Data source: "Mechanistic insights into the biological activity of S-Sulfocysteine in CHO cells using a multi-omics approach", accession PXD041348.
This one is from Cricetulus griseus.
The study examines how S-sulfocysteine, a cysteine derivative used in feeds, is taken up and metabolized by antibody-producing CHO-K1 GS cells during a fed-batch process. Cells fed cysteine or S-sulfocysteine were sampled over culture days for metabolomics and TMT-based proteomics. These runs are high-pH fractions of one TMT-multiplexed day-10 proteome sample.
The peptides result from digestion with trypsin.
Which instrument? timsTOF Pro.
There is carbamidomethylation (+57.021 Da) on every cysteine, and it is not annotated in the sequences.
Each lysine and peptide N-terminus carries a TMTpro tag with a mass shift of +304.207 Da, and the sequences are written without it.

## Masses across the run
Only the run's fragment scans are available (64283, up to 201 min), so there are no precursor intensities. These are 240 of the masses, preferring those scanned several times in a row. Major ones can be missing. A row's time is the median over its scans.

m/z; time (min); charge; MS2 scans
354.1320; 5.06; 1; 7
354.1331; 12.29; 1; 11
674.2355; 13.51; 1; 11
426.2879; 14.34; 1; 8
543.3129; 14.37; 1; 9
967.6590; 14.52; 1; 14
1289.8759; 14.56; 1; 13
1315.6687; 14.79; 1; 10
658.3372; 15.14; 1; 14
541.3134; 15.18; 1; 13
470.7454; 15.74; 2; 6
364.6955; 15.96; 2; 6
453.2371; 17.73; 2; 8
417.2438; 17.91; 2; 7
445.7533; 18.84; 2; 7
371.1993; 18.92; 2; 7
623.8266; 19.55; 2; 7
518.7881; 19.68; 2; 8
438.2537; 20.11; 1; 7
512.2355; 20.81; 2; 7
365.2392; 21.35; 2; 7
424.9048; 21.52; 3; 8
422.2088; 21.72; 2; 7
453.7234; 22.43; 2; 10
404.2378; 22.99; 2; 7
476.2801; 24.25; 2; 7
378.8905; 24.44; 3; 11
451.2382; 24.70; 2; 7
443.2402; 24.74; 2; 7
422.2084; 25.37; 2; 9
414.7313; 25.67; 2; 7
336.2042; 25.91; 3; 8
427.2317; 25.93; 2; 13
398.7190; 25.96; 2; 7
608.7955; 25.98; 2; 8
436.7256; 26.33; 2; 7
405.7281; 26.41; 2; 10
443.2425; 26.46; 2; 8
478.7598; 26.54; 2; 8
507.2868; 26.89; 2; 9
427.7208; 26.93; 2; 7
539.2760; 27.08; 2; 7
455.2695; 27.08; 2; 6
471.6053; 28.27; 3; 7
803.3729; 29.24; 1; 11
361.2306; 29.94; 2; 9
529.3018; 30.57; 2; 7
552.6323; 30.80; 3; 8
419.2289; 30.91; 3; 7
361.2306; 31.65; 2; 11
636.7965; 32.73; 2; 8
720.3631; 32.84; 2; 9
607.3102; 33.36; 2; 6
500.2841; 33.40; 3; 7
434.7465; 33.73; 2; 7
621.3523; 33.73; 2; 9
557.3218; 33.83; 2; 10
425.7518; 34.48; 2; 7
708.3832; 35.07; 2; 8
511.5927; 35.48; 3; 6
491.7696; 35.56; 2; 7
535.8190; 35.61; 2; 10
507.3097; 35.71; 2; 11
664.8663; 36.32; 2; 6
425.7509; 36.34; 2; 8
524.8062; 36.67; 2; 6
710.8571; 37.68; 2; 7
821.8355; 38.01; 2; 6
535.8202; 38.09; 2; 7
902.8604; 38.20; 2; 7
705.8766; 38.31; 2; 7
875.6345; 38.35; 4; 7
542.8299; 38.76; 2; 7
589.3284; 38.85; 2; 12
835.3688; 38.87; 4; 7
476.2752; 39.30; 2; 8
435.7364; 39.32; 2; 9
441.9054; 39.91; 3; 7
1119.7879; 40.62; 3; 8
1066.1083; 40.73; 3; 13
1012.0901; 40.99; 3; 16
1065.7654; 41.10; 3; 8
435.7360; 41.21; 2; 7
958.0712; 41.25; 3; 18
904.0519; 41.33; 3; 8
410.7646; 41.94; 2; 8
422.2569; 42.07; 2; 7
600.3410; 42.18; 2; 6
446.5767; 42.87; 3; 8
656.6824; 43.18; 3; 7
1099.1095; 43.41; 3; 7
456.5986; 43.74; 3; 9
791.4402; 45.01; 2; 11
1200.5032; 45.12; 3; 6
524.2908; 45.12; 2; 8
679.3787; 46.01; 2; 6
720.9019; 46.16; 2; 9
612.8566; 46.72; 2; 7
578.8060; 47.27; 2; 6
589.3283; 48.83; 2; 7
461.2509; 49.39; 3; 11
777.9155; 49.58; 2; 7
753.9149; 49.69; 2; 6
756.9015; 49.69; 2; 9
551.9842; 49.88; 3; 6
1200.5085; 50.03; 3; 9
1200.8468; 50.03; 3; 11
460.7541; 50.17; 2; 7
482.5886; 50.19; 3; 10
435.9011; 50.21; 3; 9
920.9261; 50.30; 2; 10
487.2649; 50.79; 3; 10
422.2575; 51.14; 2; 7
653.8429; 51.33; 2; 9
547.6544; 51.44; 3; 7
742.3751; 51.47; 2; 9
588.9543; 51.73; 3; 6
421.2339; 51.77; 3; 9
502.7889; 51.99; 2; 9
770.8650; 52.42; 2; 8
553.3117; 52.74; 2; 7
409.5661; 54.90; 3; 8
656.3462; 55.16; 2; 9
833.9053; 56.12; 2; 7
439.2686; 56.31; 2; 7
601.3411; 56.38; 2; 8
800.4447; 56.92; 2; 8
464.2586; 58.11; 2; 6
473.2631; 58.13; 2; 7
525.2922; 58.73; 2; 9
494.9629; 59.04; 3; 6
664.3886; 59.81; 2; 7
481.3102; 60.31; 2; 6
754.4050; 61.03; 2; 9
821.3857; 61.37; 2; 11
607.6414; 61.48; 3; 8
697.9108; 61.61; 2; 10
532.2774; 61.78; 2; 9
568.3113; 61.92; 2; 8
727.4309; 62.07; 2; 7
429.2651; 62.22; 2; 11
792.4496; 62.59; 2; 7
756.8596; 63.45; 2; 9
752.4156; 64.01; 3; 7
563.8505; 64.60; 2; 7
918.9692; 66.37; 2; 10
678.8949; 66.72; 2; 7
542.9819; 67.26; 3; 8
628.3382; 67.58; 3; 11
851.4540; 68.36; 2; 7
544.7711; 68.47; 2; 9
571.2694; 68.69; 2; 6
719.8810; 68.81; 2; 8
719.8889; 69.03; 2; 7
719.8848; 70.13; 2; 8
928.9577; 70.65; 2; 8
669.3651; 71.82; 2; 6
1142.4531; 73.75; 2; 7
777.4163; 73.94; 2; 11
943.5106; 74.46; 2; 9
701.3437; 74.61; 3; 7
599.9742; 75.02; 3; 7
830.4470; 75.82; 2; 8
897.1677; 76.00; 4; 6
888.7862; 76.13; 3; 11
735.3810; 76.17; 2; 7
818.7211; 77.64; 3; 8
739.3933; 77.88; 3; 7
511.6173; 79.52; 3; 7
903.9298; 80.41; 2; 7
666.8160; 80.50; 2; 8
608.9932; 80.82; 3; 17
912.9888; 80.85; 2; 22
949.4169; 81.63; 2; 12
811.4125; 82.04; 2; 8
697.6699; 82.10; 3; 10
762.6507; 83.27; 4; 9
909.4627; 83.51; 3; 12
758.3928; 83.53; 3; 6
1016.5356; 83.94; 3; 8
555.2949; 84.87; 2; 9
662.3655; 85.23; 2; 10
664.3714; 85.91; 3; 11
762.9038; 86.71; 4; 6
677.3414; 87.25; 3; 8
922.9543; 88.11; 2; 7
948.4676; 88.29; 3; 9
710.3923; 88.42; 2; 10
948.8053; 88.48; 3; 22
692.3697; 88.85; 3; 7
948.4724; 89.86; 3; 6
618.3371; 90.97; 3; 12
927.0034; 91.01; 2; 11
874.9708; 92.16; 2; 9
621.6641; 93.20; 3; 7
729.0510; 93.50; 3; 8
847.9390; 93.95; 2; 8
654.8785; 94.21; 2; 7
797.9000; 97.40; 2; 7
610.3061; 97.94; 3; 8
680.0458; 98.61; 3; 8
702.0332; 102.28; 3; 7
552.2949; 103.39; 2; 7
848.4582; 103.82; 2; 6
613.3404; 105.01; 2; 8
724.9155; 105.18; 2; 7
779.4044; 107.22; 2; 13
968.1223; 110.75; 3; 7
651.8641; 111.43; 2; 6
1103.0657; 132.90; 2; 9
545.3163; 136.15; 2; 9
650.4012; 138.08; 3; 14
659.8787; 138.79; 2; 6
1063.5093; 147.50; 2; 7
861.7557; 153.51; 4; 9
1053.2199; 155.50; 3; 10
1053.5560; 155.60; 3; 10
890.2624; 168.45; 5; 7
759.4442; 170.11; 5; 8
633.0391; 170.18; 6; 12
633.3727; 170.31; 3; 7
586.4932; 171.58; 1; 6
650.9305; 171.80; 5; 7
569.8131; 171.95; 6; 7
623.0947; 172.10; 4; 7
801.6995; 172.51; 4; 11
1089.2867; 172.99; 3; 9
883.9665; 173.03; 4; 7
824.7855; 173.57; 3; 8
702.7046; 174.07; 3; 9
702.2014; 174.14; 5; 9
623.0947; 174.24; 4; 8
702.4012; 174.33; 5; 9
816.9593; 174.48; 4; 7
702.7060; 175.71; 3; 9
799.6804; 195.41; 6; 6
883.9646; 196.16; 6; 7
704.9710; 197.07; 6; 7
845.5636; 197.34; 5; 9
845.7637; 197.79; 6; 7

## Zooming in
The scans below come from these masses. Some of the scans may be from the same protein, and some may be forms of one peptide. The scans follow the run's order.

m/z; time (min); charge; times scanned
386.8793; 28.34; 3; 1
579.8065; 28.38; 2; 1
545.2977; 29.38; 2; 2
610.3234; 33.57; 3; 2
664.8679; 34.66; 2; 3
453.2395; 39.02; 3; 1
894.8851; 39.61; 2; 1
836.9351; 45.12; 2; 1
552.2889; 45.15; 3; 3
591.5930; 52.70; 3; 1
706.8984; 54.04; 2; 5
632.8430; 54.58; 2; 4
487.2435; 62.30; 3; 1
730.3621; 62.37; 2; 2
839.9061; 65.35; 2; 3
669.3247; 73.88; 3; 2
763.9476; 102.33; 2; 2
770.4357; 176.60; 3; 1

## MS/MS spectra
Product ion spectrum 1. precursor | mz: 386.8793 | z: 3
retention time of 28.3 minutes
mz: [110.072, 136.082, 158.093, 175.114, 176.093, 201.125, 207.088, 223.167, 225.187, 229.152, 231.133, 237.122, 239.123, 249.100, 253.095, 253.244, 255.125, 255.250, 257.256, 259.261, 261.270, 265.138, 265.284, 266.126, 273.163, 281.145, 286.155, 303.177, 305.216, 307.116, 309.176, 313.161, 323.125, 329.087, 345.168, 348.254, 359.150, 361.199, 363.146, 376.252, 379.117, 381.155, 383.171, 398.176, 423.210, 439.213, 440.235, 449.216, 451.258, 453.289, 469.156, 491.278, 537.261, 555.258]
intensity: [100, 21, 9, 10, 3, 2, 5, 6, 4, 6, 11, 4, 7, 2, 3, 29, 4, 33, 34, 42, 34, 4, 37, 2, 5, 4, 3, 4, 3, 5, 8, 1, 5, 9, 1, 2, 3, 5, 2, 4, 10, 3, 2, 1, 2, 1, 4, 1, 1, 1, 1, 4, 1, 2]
Annotation: {"y2 +QR": 303.177, "y3 +H": 440.235, "y4 +D": 555.258, "b1 +A": 376.252, "b2 +D": 491.278, "y1-NH3": 158.093, "y3-NH3": 423.210, "a1": 348.254, "imm H": 110.072, "tag ion": 305.216}
Match: ADLDHQR
Estimated confidence: very high
Protein: Ras-related protein R-Ras2 isoform X2 (Rras2, A0A3L7HUC0)

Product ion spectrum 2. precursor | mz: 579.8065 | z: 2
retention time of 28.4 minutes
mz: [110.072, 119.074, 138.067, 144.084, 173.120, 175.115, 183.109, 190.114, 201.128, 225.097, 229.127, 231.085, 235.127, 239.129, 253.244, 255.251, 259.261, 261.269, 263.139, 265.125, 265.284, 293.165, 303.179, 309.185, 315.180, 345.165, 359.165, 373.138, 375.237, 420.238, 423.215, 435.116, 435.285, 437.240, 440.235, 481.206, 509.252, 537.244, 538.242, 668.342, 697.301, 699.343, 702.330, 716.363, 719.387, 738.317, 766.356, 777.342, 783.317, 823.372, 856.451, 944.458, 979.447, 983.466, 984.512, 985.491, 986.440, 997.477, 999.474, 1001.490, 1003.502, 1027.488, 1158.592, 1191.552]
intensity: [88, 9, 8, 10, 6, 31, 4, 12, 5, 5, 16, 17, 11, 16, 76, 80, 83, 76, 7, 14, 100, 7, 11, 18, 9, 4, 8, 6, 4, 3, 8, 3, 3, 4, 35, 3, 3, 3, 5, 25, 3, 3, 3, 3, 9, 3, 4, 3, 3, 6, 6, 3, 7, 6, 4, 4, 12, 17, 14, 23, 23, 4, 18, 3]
Annotation: {"y2 +QR": 303.179, "y3 +H": 440.235, "y5 +LD": 668.342, "b4": 719.387, "b5 +H": 856.451, "b6 +Q": 984.512, "y3-NH3": 423.215, "y4-H2O": 537.244, "y4-NH3": 538.242, "y6-NH3": 766.356, "imm H": 110.072}
Match: ADLDHQR
Estimated confidence: high
Protein: Ras-related protein R-Ras2 isoform X2 (Rras2, A0A3L7HUC0)

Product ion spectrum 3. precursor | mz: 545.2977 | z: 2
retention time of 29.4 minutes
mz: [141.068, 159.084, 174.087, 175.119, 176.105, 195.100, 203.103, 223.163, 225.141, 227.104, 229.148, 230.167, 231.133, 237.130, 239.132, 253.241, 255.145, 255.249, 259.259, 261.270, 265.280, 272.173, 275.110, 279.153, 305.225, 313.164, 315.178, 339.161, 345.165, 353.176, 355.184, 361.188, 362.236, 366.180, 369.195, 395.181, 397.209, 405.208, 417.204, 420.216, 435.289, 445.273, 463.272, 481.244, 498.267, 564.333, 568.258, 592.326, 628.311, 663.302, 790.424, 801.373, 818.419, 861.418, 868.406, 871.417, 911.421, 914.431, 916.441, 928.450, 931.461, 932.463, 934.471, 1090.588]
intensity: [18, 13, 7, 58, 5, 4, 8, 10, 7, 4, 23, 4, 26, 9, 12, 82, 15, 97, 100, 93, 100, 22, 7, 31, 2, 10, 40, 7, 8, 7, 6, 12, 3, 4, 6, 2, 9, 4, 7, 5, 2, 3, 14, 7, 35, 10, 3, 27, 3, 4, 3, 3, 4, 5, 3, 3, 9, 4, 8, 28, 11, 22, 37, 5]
Annotation: {"y1 +R": 175.119, "y2 +P": 272.173, "y4 +PE": 498.267, "b1 +G": 362.236, "b3 +TE": 592.326, "b5 +PE": 818.419, "y2-NH3": 255.145, "y4-NH3": 481.244, "b2-H2O": 445.273, "a2": 435.289, "a3": 564.333, "a5": 790.424}
Match: GTEPEPR
Estimated confidence: high
Protein: Sulfurtransferase (Mpst, A0A9J7FGE5)

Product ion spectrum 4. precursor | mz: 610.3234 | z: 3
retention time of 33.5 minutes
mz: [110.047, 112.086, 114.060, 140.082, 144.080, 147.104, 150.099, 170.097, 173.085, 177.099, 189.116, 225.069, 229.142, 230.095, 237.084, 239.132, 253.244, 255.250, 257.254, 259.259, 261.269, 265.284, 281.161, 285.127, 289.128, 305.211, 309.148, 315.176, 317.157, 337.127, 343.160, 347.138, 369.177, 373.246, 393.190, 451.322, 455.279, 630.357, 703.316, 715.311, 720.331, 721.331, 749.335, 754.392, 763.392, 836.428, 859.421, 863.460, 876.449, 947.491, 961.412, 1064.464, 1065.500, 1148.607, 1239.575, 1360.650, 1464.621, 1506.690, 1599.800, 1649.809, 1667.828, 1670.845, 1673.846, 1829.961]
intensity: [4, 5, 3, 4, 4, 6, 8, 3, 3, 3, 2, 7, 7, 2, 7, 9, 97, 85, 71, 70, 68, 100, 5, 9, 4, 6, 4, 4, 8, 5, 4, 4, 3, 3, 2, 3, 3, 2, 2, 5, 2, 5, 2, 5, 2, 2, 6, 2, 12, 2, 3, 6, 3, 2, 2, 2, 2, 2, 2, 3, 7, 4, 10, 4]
Annotation: {"y1 +K": 451.322, "b5": 876.449, "b6 +A": 947.491, "b3-NH3": 630.357, "b5-NH3": 859.421, "b11-H2O": 1360.650, "imm R-NH3": 112.086}
Match: REGNDATGDGTK
Estimated confidence: low
Protein: Asparagine--tRNA ligase, cytoplasmic (Nars1, A0A8C2NAQ1), if the peptide is right

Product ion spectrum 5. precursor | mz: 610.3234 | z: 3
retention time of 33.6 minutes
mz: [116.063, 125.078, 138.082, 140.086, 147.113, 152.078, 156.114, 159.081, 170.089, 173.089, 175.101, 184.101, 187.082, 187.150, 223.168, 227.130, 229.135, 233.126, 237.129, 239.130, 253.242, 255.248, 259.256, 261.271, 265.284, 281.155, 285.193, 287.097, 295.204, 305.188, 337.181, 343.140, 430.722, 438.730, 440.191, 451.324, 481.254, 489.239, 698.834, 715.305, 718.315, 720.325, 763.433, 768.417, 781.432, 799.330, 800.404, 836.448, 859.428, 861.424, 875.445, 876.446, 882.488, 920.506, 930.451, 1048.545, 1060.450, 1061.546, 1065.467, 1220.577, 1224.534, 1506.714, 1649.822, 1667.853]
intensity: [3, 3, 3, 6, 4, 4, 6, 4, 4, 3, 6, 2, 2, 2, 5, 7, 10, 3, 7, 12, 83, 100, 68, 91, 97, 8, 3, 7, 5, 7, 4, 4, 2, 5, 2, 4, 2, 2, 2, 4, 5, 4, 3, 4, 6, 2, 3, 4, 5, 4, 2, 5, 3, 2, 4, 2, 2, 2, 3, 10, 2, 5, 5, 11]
Annotation: {"y1 +K": 451.324, "y5": 781.432, "y6 +T": 882.488, "b5": 876.446, "b5^2": 438.730, "b7 +AT": 1048.545, "b9 +GD": 1220.577, "y5-H2O": 763.433, "b5-NH3": 859.428, "b6-NH3": 930.451}
Match: REGNDATGDGTK
Estimated confidence: moderate
Protein: Asparagine--tRNA ligase, cytoplasmic (Nars1, A0A8C2NAQ1), if the peptide is right

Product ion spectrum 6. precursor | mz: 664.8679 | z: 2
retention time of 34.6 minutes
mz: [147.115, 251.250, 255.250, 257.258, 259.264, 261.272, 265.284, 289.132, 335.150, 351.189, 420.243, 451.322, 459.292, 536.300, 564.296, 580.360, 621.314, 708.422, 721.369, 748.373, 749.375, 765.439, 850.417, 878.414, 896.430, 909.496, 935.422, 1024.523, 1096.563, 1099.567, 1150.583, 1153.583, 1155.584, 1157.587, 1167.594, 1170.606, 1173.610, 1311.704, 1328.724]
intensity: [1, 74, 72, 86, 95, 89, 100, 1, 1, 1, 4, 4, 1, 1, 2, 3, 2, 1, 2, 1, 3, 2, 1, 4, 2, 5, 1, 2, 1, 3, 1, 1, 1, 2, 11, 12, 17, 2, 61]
Annotation: {"y1 +K": 451.322, "y2 +E": 580.360, "y3 +Q": 708.422, "y4 +G": 765.439, "y6 +GS": 909.496, "b1 +D": 420.243, "b3 +GS": 564.296, "b4 +G": 621.314, "b5 +Q": 749.375, "b6 +E": 878.414, "a3": 536.300, "a6": 850.417, "p": 1328.724}
Match: DGSGQEK
Estimated confidence: high
Protein: Ras-related protein R-Ras2 isoform X2 (Rras2, A0A3L7HUC0)

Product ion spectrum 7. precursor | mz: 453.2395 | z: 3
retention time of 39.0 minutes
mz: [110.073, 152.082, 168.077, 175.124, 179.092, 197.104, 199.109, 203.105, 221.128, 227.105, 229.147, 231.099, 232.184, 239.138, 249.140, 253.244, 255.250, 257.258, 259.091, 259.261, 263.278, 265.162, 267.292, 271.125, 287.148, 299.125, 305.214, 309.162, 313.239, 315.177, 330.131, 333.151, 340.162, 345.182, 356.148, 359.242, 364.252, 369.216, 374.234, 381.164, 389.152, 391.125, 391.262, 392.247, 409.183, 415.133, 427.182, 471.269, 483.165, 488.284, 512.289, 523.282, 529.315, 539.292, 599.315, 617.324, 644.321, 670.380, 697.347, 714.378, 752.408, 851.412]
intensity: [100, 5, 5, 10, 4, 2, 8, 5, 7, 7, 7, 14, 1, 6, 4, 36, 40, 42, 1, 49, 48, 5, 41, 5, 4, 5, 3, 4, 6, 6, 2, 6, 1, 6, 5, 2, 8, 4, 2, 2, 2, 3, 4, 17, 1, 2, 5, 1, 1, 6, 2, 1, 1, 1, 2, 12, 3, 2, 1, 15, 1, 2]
Annotation: {"y3 +AIR": 359.242, "y4 +E": 488.284, "y5 +E": 617.324, "y5^2": 309.162, "y6 +P": 714.378, "b1 +S": 392.247, "b2 +H": 529.315, "b3 +D": 644.321, "y5-H2O": 599.315, "y6-NH3": 697.347, "a1": 364.252, "int EEA": 330.131, "int PEE": 356.148, "int PEEA": 427.182, "imm H": 110.073, "tag ion": 305.214}
Match: SHDPEEAIR
Estimated confidence: very high
Protein: PDS5 cohesin associated factor A (Pds5a, A0A8C2LFI0)

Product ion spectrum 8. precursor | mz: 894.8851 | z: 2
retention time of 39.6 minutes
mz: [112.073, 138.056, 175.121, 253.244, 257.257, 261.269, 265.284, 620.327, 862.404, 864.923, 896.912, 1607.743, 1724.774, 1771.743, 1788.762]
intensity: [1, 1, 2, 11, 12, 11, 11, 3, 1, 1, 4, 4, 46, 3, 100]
Annotation: {"y1 +R": 175.121, "b3 +EAD": 620.327, "p": 1788.762}
Match: EADANPSCASM(+15.99)CR
Estimated confidence: low
Protein: Nuclear pore complex protein Nup85 (Nup85, A0A9J7GBW9), if the peptide is right

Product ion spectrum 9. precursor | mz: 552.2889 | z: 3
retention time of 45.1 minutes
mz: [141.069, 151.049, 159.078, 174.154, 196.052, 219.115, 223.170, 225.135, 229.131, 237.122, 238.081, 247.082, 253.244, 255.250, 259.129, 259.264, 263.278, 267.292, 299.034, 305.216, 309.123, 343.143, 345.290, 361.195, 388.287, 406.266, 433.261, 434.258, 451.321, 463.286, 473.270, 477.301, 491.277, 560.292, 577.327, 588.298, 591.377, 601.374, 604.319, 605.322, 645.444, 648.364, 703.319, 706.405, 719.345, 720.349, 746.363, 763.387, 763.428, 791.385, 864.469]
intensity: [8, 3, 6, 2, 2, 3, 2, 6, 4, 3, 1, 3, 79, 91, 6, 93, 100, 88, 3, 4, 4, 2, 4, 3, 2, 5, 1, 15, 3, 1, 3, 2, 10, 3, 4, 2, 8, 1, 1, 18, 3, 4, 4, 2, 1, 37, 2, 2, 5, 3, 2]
Annotation: {"y1 +K": 451.321, "y3 +GT(-18.01)": 591.377, "y4 +D": 706.405, "y5 +G": 763.428, "y6 +T": 864.469, "b1 +E": 434.258, "b2 +G": 491.277, "b3 +N": 605.322, "b4 +D": 720.349, "b5 +A": 791.385, "b2-H2O": 473.270, "b3-NH3": 588.298, "b4-NH3": 703.319, "a1": 406.266, "a2": 463.286, "a3": 577.327, "a5": 763.387, "tag ion": 305.216}
Match: EGNDATGDGT(-18.01)K
Estimated confidence: moderate
Could also be: EGNDATGD(-18.01)GTK (very low)
Protein: Asparagine--tRNA ligase, cytoplasmic (Nars1, A0A8C2NAQ1)

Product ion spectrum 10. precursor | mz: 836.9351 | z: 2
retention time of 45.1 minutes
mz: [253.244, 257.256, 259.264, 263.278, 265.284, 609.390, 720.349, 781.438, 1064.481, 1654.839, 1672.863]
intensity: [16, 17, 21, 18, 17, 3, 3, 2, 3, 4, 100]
Annotation: {"y3 +GTK": 609.390, "y5 +GD": 781.438, "b4": 720.349, "b8": 1064.481, "p": 1672.863}
Match: EGNDATGDGTK
Estimated confidence: high
Protein: Asparagine--tRNA ligase, cytoplasmic (Nars1, A0A8C2NAQ1)

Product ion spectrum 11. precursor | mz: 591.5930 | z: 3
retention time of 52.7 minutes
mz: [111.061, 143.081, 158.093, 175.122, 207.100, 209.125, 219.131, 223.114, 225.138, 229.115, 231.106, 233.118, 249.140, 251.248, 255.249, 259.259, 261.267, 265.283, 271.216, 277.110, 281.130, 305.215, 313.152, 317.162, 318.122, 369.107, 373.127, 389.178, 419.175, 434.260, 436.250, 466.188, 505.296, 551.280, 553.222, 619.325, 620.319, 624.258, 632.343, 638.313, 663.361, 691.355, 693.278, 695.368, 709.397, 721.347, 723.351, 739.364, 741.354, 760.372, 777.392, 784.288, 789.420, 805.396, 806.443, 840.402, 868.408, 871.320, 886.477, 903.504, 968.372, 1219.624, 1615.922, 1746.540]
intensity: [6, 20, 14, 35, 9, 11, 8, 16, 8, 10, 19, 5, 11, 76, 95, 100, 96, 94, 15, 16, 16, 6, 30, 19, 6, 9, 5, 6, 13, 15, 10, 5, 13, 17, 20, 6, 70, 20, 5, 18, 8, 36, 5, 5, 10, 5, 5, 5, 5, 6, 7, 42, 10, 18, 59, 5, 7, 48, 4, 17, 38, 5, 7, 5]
Annotation: {"y1 +R": 175.122, "y3 +MC": 466.188, "y4 +S": 553.222, "y4^2": 277.110, "y5 +A": 624.258, "y6 +C": 784.288, "y7 +S": 871.320, "y8 +P": 968.372, "b1 +E": 434.260, "b2 +A": 505.296, "b3 +D": 620.319, "b4 +A": 691.355, "b5 +N": 805.396, "y1-NH3": 158.093, "y2-NH3": 318.122, "a4": 663.361, "tag ion": 305.215}
Match: EADANPSCASMCR
Estimated confidence: very high
Protein: Nuclear pore complex protein Nup85 (Nup85, A0A9J7GBW9)

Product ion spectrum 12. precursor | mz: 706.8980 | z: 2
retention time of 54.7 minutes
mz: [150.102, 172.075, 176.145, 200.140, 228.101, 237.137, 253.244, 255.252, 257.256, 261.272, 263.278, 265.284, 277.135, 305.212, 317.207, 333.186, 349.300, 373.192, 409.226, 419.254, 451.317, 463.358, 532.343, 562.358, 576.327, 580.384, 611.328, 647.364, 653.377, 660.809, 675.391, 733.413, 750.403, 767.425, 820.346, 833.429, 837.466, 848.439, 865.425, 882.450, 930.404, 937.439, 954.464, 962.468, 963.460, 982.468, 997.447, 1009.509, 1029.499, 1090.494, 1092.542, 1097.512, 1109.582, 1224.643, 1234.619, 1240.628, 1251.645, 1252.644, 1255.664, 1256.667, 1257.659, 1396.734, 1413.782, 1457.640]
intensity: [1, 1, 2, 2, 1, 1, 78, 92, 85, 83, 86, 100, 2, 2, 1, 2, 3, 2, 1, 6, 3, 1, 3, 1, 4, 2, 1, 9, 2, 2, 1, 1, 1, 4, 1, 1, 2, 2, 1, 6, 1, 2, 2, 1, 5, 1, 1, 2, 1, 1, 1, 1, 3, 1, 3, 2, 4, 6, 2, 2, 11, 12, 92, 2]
Annotation: {"y1 +K": 451.317, "y4 +QEE": 837.466, "y6 +GD": 1009.509, "b3 +VGD": 576.327, "b5 +QE": 833.429, "b6 +E": 962.468, "tag ion": 305.212}
Match: VGDQEEK
Estimated confidence: high
Protein: Protein arginine N-methyltransferase 6 (Prmt6, A0A3L7ICP4)
Probably co-isolated: NIDNSDK, 2+, precursor 707.40. Ions: b3 647.364, y3 653.377, b5 848.439, y5 882.450, b6 963.460

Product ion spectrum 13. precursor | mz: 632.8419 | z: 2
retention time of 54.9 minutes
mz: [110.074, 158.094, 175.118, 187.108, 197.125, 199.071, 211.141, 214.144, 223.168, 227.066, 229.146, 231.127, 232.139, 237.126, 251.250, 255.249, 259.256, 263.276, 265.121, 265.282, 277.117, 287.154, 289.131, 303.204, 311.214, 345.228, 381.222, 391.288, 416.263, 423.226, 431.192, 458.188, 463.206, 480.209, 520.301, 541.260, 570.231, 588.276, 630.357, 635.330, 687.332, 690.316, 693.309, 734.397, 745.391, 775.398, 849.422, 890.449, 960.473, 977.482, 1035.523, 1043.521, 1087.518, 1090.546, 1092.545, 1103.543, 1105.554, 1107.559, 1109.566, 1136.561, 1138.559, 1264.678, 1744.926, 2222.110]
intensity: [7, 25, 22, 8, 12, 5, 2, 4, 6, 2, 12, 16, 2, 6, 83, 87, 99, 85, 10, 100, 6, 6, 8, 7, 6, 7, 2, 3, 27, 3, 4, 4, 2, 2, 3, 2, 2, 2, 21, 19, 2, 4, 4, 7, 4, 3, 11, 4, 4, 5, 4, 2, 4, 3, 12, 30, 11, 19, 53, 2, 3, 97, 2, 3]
Annotation: {"y1 +R": 175.118, "y3 +QL": 416.263, "y5 +VD": 630.357, "y6 +D": 745.391, "b2 +SQ": 520.301, "b3 +D": 635.330, "b4 +V": 734.397, "b5 +D": 849.422, "b6 +Q": 977.482, "y1-NH3": 158.094, "p": 1264.678}
Match: SQDVDQLR
Estimated confidence: high
Protein: PDS5 cohesin associated factor A (Pds5a, A0A8C2LFI0)

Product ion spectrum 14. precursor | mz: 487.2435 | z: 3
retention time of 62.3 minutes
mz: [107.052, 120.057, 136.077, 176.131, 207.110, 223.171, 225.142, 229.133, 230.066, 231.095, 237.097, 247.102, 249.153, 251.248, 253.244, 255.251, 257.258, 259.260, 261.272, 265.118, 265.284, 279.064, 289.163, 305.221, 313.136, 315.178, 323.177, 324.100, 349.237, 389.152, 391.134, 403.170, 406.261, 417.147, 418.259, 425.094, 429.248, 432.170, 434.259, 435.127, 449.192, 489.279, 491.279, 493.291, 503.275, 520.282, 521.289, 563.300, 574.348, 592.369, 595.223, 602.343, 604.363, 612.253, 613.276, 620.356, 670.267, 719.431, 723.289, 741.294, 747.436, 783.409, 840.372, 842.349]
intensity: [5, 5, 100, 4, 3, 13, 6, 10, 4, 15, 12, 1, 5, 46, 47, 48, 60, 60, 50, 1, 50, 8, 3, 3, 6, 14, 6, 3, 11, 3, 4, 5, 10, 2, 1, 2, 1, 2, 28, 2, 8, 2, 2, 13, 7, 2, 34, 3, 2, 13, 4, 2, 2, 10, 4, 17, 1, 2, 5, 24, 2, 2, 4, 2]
Annotation: {"y2 +NR": 289.163, "y3 +C": 449.192, "y4 +Y": 612.253, "y5 +E": 741.294, "y6 +V": 840.372, "b1 +E": 434.259, "b2 +S": 521.289, "b3 +V": 620.356, "b4 +V": 719.431, "y3-NH3": 432.170, "y4-NH3": 595.223, "y5-H2O": 723.289, "b2-H2O": 503.275, "b3-H2O": 602.343, "a1": 406.261, "a2": 493.291, "a3": 592.369, "imm Y": 136.077}
Match: ESVVEYCNR
Estimated confidence: very high
Protein: Translocation protein SEC62 (Sec62, A0A9J7J727)

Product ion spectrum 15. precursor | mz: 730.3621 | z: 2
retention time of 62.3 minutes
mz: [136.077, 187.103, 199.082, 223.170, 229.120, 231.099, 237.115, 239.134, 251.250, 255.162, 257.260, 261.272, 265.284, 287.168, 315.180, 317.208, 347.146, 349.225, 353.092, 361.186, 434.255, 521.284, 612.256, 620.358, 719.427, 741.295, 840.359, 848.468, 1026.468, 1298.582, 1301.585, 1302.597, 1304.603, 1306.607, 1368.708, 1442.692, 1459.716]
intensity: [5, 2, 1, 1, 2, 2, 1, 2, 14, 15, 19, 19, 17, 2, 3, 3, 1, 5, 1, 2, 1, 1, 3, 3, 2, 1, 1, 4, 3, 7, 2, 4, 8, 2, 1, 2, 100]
The same neutral mass as scan 14, in a different charge state and at about the same time. Shared peaks include that scan's b1, b2, b3, b4, y4, y5 and y6.
Annotation: {"y4": 612.256, "y5 +E": 741.295, "y6 +V": 840.359, "y8 +SV": 1026.468, "b1 +E": 434.255, "b2 +S": 521.284, "b3 +V": 620.358, "b4 +V": 719.427, "b5 +E": 848.468, "p": 1459.716, "imm Y": 136.077}
Match: ESVVEYCNR
Estimated confidence: high
Protein: Translocation protein SEC62 (Sec62, A0A9J7J727)

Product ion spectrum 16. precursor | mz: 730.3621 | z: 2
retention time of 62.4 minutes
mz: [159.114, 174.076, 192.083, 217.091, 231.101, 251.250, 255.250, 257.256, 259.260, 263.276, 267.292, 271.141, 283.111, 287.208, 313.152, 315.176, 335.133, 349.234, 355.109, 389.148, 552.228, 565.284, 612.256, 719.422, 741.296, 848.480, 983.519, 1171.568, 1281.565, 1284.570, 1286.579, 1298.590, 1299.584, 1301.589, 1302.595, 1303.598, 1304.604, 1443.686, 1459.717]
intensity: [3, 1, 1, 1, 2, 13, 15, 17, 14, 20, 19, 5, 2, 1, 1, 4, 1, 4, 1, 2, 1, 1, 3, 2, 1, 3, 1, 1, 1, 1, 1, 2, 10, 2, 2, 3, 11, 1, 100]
The same precursor as scan 15 and at about the same time. Recurring here: that scan's b4, b5, y4 and y5.
Annotation: {"y4": 612.256, "y5 +E": 741.296, "b4": 719.422, "b5 +E": 848.480, "b7 +YC": 1171.568, "p": 1459.717}
Match: ESVVEYCNR
Estimated confidence: high
Protein: Translocation protein SEC62 (Sec62, A0A9J7J727)

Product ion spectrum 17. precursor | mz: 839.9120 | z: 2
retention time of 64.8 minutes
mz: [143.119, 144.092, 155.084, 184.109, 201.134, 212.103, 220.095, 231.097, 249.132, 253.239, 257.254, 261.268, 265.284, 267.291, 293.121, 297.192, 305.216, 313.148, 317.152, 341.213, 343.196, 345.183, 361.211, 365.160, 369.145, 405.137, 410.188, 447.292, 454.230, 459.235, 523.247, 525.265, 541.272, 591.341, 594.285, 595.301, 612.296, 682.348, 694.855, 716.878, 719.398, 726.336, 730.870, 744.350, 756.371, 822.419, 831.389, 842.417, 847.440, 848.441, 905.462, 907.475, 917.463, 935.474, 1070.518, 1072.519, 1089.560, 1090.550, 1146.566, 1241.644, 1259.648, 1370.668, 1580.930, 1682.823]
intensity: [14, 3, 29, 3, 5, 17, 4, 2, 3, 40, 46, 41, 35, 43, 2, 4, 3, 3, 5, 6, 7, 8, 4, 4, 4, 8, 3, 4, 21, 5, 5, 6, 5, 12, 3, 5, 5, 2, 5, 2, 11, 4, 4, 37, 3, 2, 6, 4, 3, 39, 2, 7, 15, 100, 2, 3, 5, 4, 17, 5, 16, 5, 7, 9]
Annotation: {"y2 +SN": 220.095, "y8": 744.350, "y9 +S": 831.389, "b2 +AA": 447.292, "b4 +GS": 591.341, "b5 +Q": 719.398, "b6 +E": 848.441, "b7 +S": 935.474, "b9 +PG": 1089.560, "b10 +G": 1146.566, "b11 +L": 1259.648, "y8-H2O": 726.336, "b7-H2O": 917.463, "b9-NH3": 1072.519, "b11-H2O": 1241.644, "b12-H2O": 1370.668, "a7": 907.475, "int PGG": 212.103, "int PGGLE": 454.230, "int PGGLEA": 525.265, "tag ion": 305.216}
Match: AAGSQESPGGLEASN
Estimated confidence: very high
Protein: PDS5 cohesin associated factor A (Pds5a, A0A8C2LFI0)

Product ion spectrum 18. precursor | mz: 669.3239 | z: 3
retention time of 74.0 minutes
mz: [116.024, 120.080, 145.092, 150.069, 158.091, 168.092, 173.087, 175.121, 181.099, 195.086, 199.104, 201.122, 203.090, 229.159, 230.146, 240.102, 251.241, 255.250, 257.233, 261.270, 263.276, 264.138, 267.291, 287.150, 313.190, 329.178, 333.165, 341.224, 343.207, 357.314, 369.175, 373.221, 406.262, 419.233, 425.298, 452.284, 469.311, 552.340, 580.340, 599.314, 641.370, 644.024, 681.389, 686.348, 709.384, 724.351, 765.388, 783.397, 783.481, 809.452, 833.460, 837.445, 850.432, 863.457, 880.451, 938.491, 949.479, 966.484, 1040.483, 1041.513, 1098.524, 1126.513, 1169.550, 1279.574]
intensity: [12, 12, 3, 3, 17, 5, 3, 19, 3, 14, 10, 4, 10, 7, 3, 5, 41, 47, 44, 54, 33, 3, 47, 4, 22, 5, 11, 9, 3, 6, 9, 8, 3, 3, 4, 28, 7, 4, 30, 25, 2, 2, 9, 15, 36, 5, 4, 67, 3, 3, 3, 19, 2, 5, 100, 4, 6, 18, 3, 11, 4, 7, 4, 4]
Annotation: {"y1 +R": 175.121, "y3 +PT": 373.221, "y5 +PE": 599.314, "y6 +S": 686.348, "y7 +P": 783.397, "y8 +P": 880.451, "y9 +C": 1040.483, "b1 +F": 452.284, "b2 +Q": 580.340, "b3 +E": 709.384, "b4 +Q": 837.445, "b5 +E": 966.484, "b6 +C": 1126.513, "y1-NH3": 158.091, "y7-H2O": 765.388, "y11-H2O": 1279.574, "a2": 552.340, "a3": 681.389, "a4": 809.452, "a5": 938.491, "a6": 1098.524, "imm F": 120.080}
Match: FQEQECPPSPEPTR
Estimated confidence: very high
Protein: Ras-related protein R-Ras2 isoform X2 (Rras2, A0A3L7HUC0)

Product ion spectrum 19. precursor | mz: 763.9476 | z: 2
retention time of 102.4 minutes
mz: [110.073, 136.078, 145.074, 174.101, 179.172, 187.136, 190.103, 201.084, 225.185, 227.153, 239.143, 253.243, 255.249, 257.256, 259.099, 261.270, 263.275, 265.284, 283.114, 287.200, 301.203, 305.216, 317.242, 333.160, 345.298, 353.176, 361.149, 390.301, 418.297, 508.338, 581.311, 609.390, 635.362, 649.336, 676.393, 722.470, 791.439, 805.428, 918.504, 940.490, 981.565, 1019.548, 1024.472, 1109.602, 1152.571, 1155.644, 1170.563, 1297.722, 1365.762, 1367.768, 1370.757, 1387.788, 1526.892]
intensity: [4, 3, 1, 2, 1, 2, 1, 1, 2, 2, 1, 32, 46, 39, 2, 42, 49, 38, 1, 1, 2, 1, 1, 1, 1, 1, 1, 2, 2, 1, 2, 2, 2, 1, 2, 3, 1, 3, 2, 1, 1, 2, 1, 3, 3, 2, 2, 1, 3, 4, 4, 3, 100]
Annotation: {"y2 +GK": 508.338, "y3 +T": 609.390, "y4 +L": 722.470, "y7 +EEE": 1109.602, "b1 +I": 418.297, "b3 +EE": 676.393, "b4 +E": 805.428, "b5 +L": 918.504, "b6 +T": 1019.548, "a1": 390.301, "p": 1526.892, "tag ion": 305.216}
Match: IEEELTGK
Estimated confidence: high
Protein: Nuclear pore complex protein Nup85 (Nup85, A0A9J7GBW9)

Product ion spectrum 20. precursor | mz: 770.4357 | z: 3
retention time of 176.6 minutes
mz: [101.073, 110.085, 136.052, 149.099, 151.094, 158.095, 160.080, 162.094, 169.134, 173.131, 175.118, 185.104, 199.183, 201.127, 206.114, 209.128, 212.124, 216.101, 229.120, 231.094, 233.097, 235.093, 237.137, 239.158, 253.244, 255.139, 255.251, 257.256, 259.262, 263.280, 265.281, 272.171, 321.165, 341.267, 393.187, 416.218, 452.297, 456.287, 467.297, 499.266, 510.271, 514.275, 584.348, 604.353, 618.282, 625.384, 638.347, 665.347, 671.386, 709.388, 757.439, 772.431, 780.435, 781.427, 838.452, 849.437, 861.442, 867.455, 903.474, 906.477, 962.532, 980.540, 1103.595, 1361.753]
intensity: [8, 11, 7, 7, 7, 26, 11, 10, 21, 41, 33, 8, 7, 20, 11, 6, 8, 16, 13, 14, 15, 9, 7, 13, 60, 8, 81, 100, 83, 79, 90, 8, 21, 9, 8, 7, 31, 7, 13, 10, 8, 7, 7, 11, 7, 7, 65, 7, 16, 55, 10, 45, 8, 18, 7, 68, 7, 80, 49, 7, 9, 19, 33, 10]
Annotation: {"y1 +R": 175.118, "y2 +P": 272.171, "y4 +IA": 456.287, "y5 +Q": 584.348, "y6 +S": 671.386, "y7 +T": 772.431, "y8 +M": 903.474, "y10 +SL": 1103.595, "b3 +FAD": 638.347, "b4 +A": 709.388, "b5 +A": 780.435, "b6 +S": 867.455, "b7 +L": 980.540, "y1-NH3": 158.095, "b6-H2O": 849.437, "b7-H2O": 962.532}
Match: FADAASLLLSLMTSQIAPR
Estimated confidence: very high
Protein: Nuclear pore complex protein Nup85 (Nup85, A0A9J7GBW9)

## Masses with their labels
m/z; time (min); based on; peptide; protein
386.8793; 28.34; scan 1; ADLDHQR; Rras2
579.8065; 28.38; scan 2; ADLDHQR; Rras2
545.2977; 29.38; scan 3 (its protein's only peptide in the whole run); GTEPEPR; Mpst (rests on one peptide)
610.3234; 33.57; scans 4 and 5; REGNDATGDGTK (uncertain); Nars1, if the peptide is right
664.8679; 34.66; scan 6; DGSGQEK; Rras2
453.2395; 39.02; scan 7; SHDPEEAIR; Pds5a
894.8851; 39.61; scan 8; EADANPSCASM(+15.99)CR (uncertain); Nup85, if the peptide is right
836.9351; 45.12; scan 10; EGNDATGDGTK; Nars1
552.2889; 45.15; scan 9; EGNDATGDGT(-18.01)K (site uncertain); Nars1
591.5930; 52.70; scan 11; EADANPSCASMCR; Nup85
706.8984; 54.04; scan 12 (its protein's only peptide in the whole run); VGDQEEK; Prmt6 (rests on one peptide)
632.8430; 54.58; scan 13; SQDVDQLR; Pds5a
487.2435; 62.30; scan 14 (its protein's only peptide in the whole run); ESVVEYCNR; Sec62 (rests on one peptide)
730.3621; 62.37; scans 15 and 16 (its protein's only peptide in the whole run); ESVVEYCNR; Sec62 (rests on one peptide)
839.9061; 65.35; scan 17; AAGSQESPGGLEASN; Pds5a
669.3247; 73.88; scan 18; FQEQECPPSPEPTR; Rras2
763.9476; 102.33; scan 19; IEEELTGK; Nup85
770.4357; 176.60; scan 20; FADAASLLLSLMTSQIAPR; Nup85

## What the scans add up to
- Scans 1, 2, 6 and 18: 3 peptides of Ras-related protein R-Ras2 isoform X2 (Rras2, A0A3L7HUC0). These scans cover residues 8-14, 129-135 and 178-191 of its 204 residues.
- Scans 7, 13 and 17: 3 peptides of PDS5 cohesin associated factor A (Pds5a, A0A8C2LFI0). These scans cover residues 368-376, 1017-1024 and 1298-1312 of its 1336 residues.
- Scans 11, 19 and 20: 3 peptides of Nuclear pore complex protein Nup85 (Nup85, A0A9J7GBW9). These scans cover residues 86-93, 220-232 and 554-572 of its 657 residues. Scan 8 may belong here too.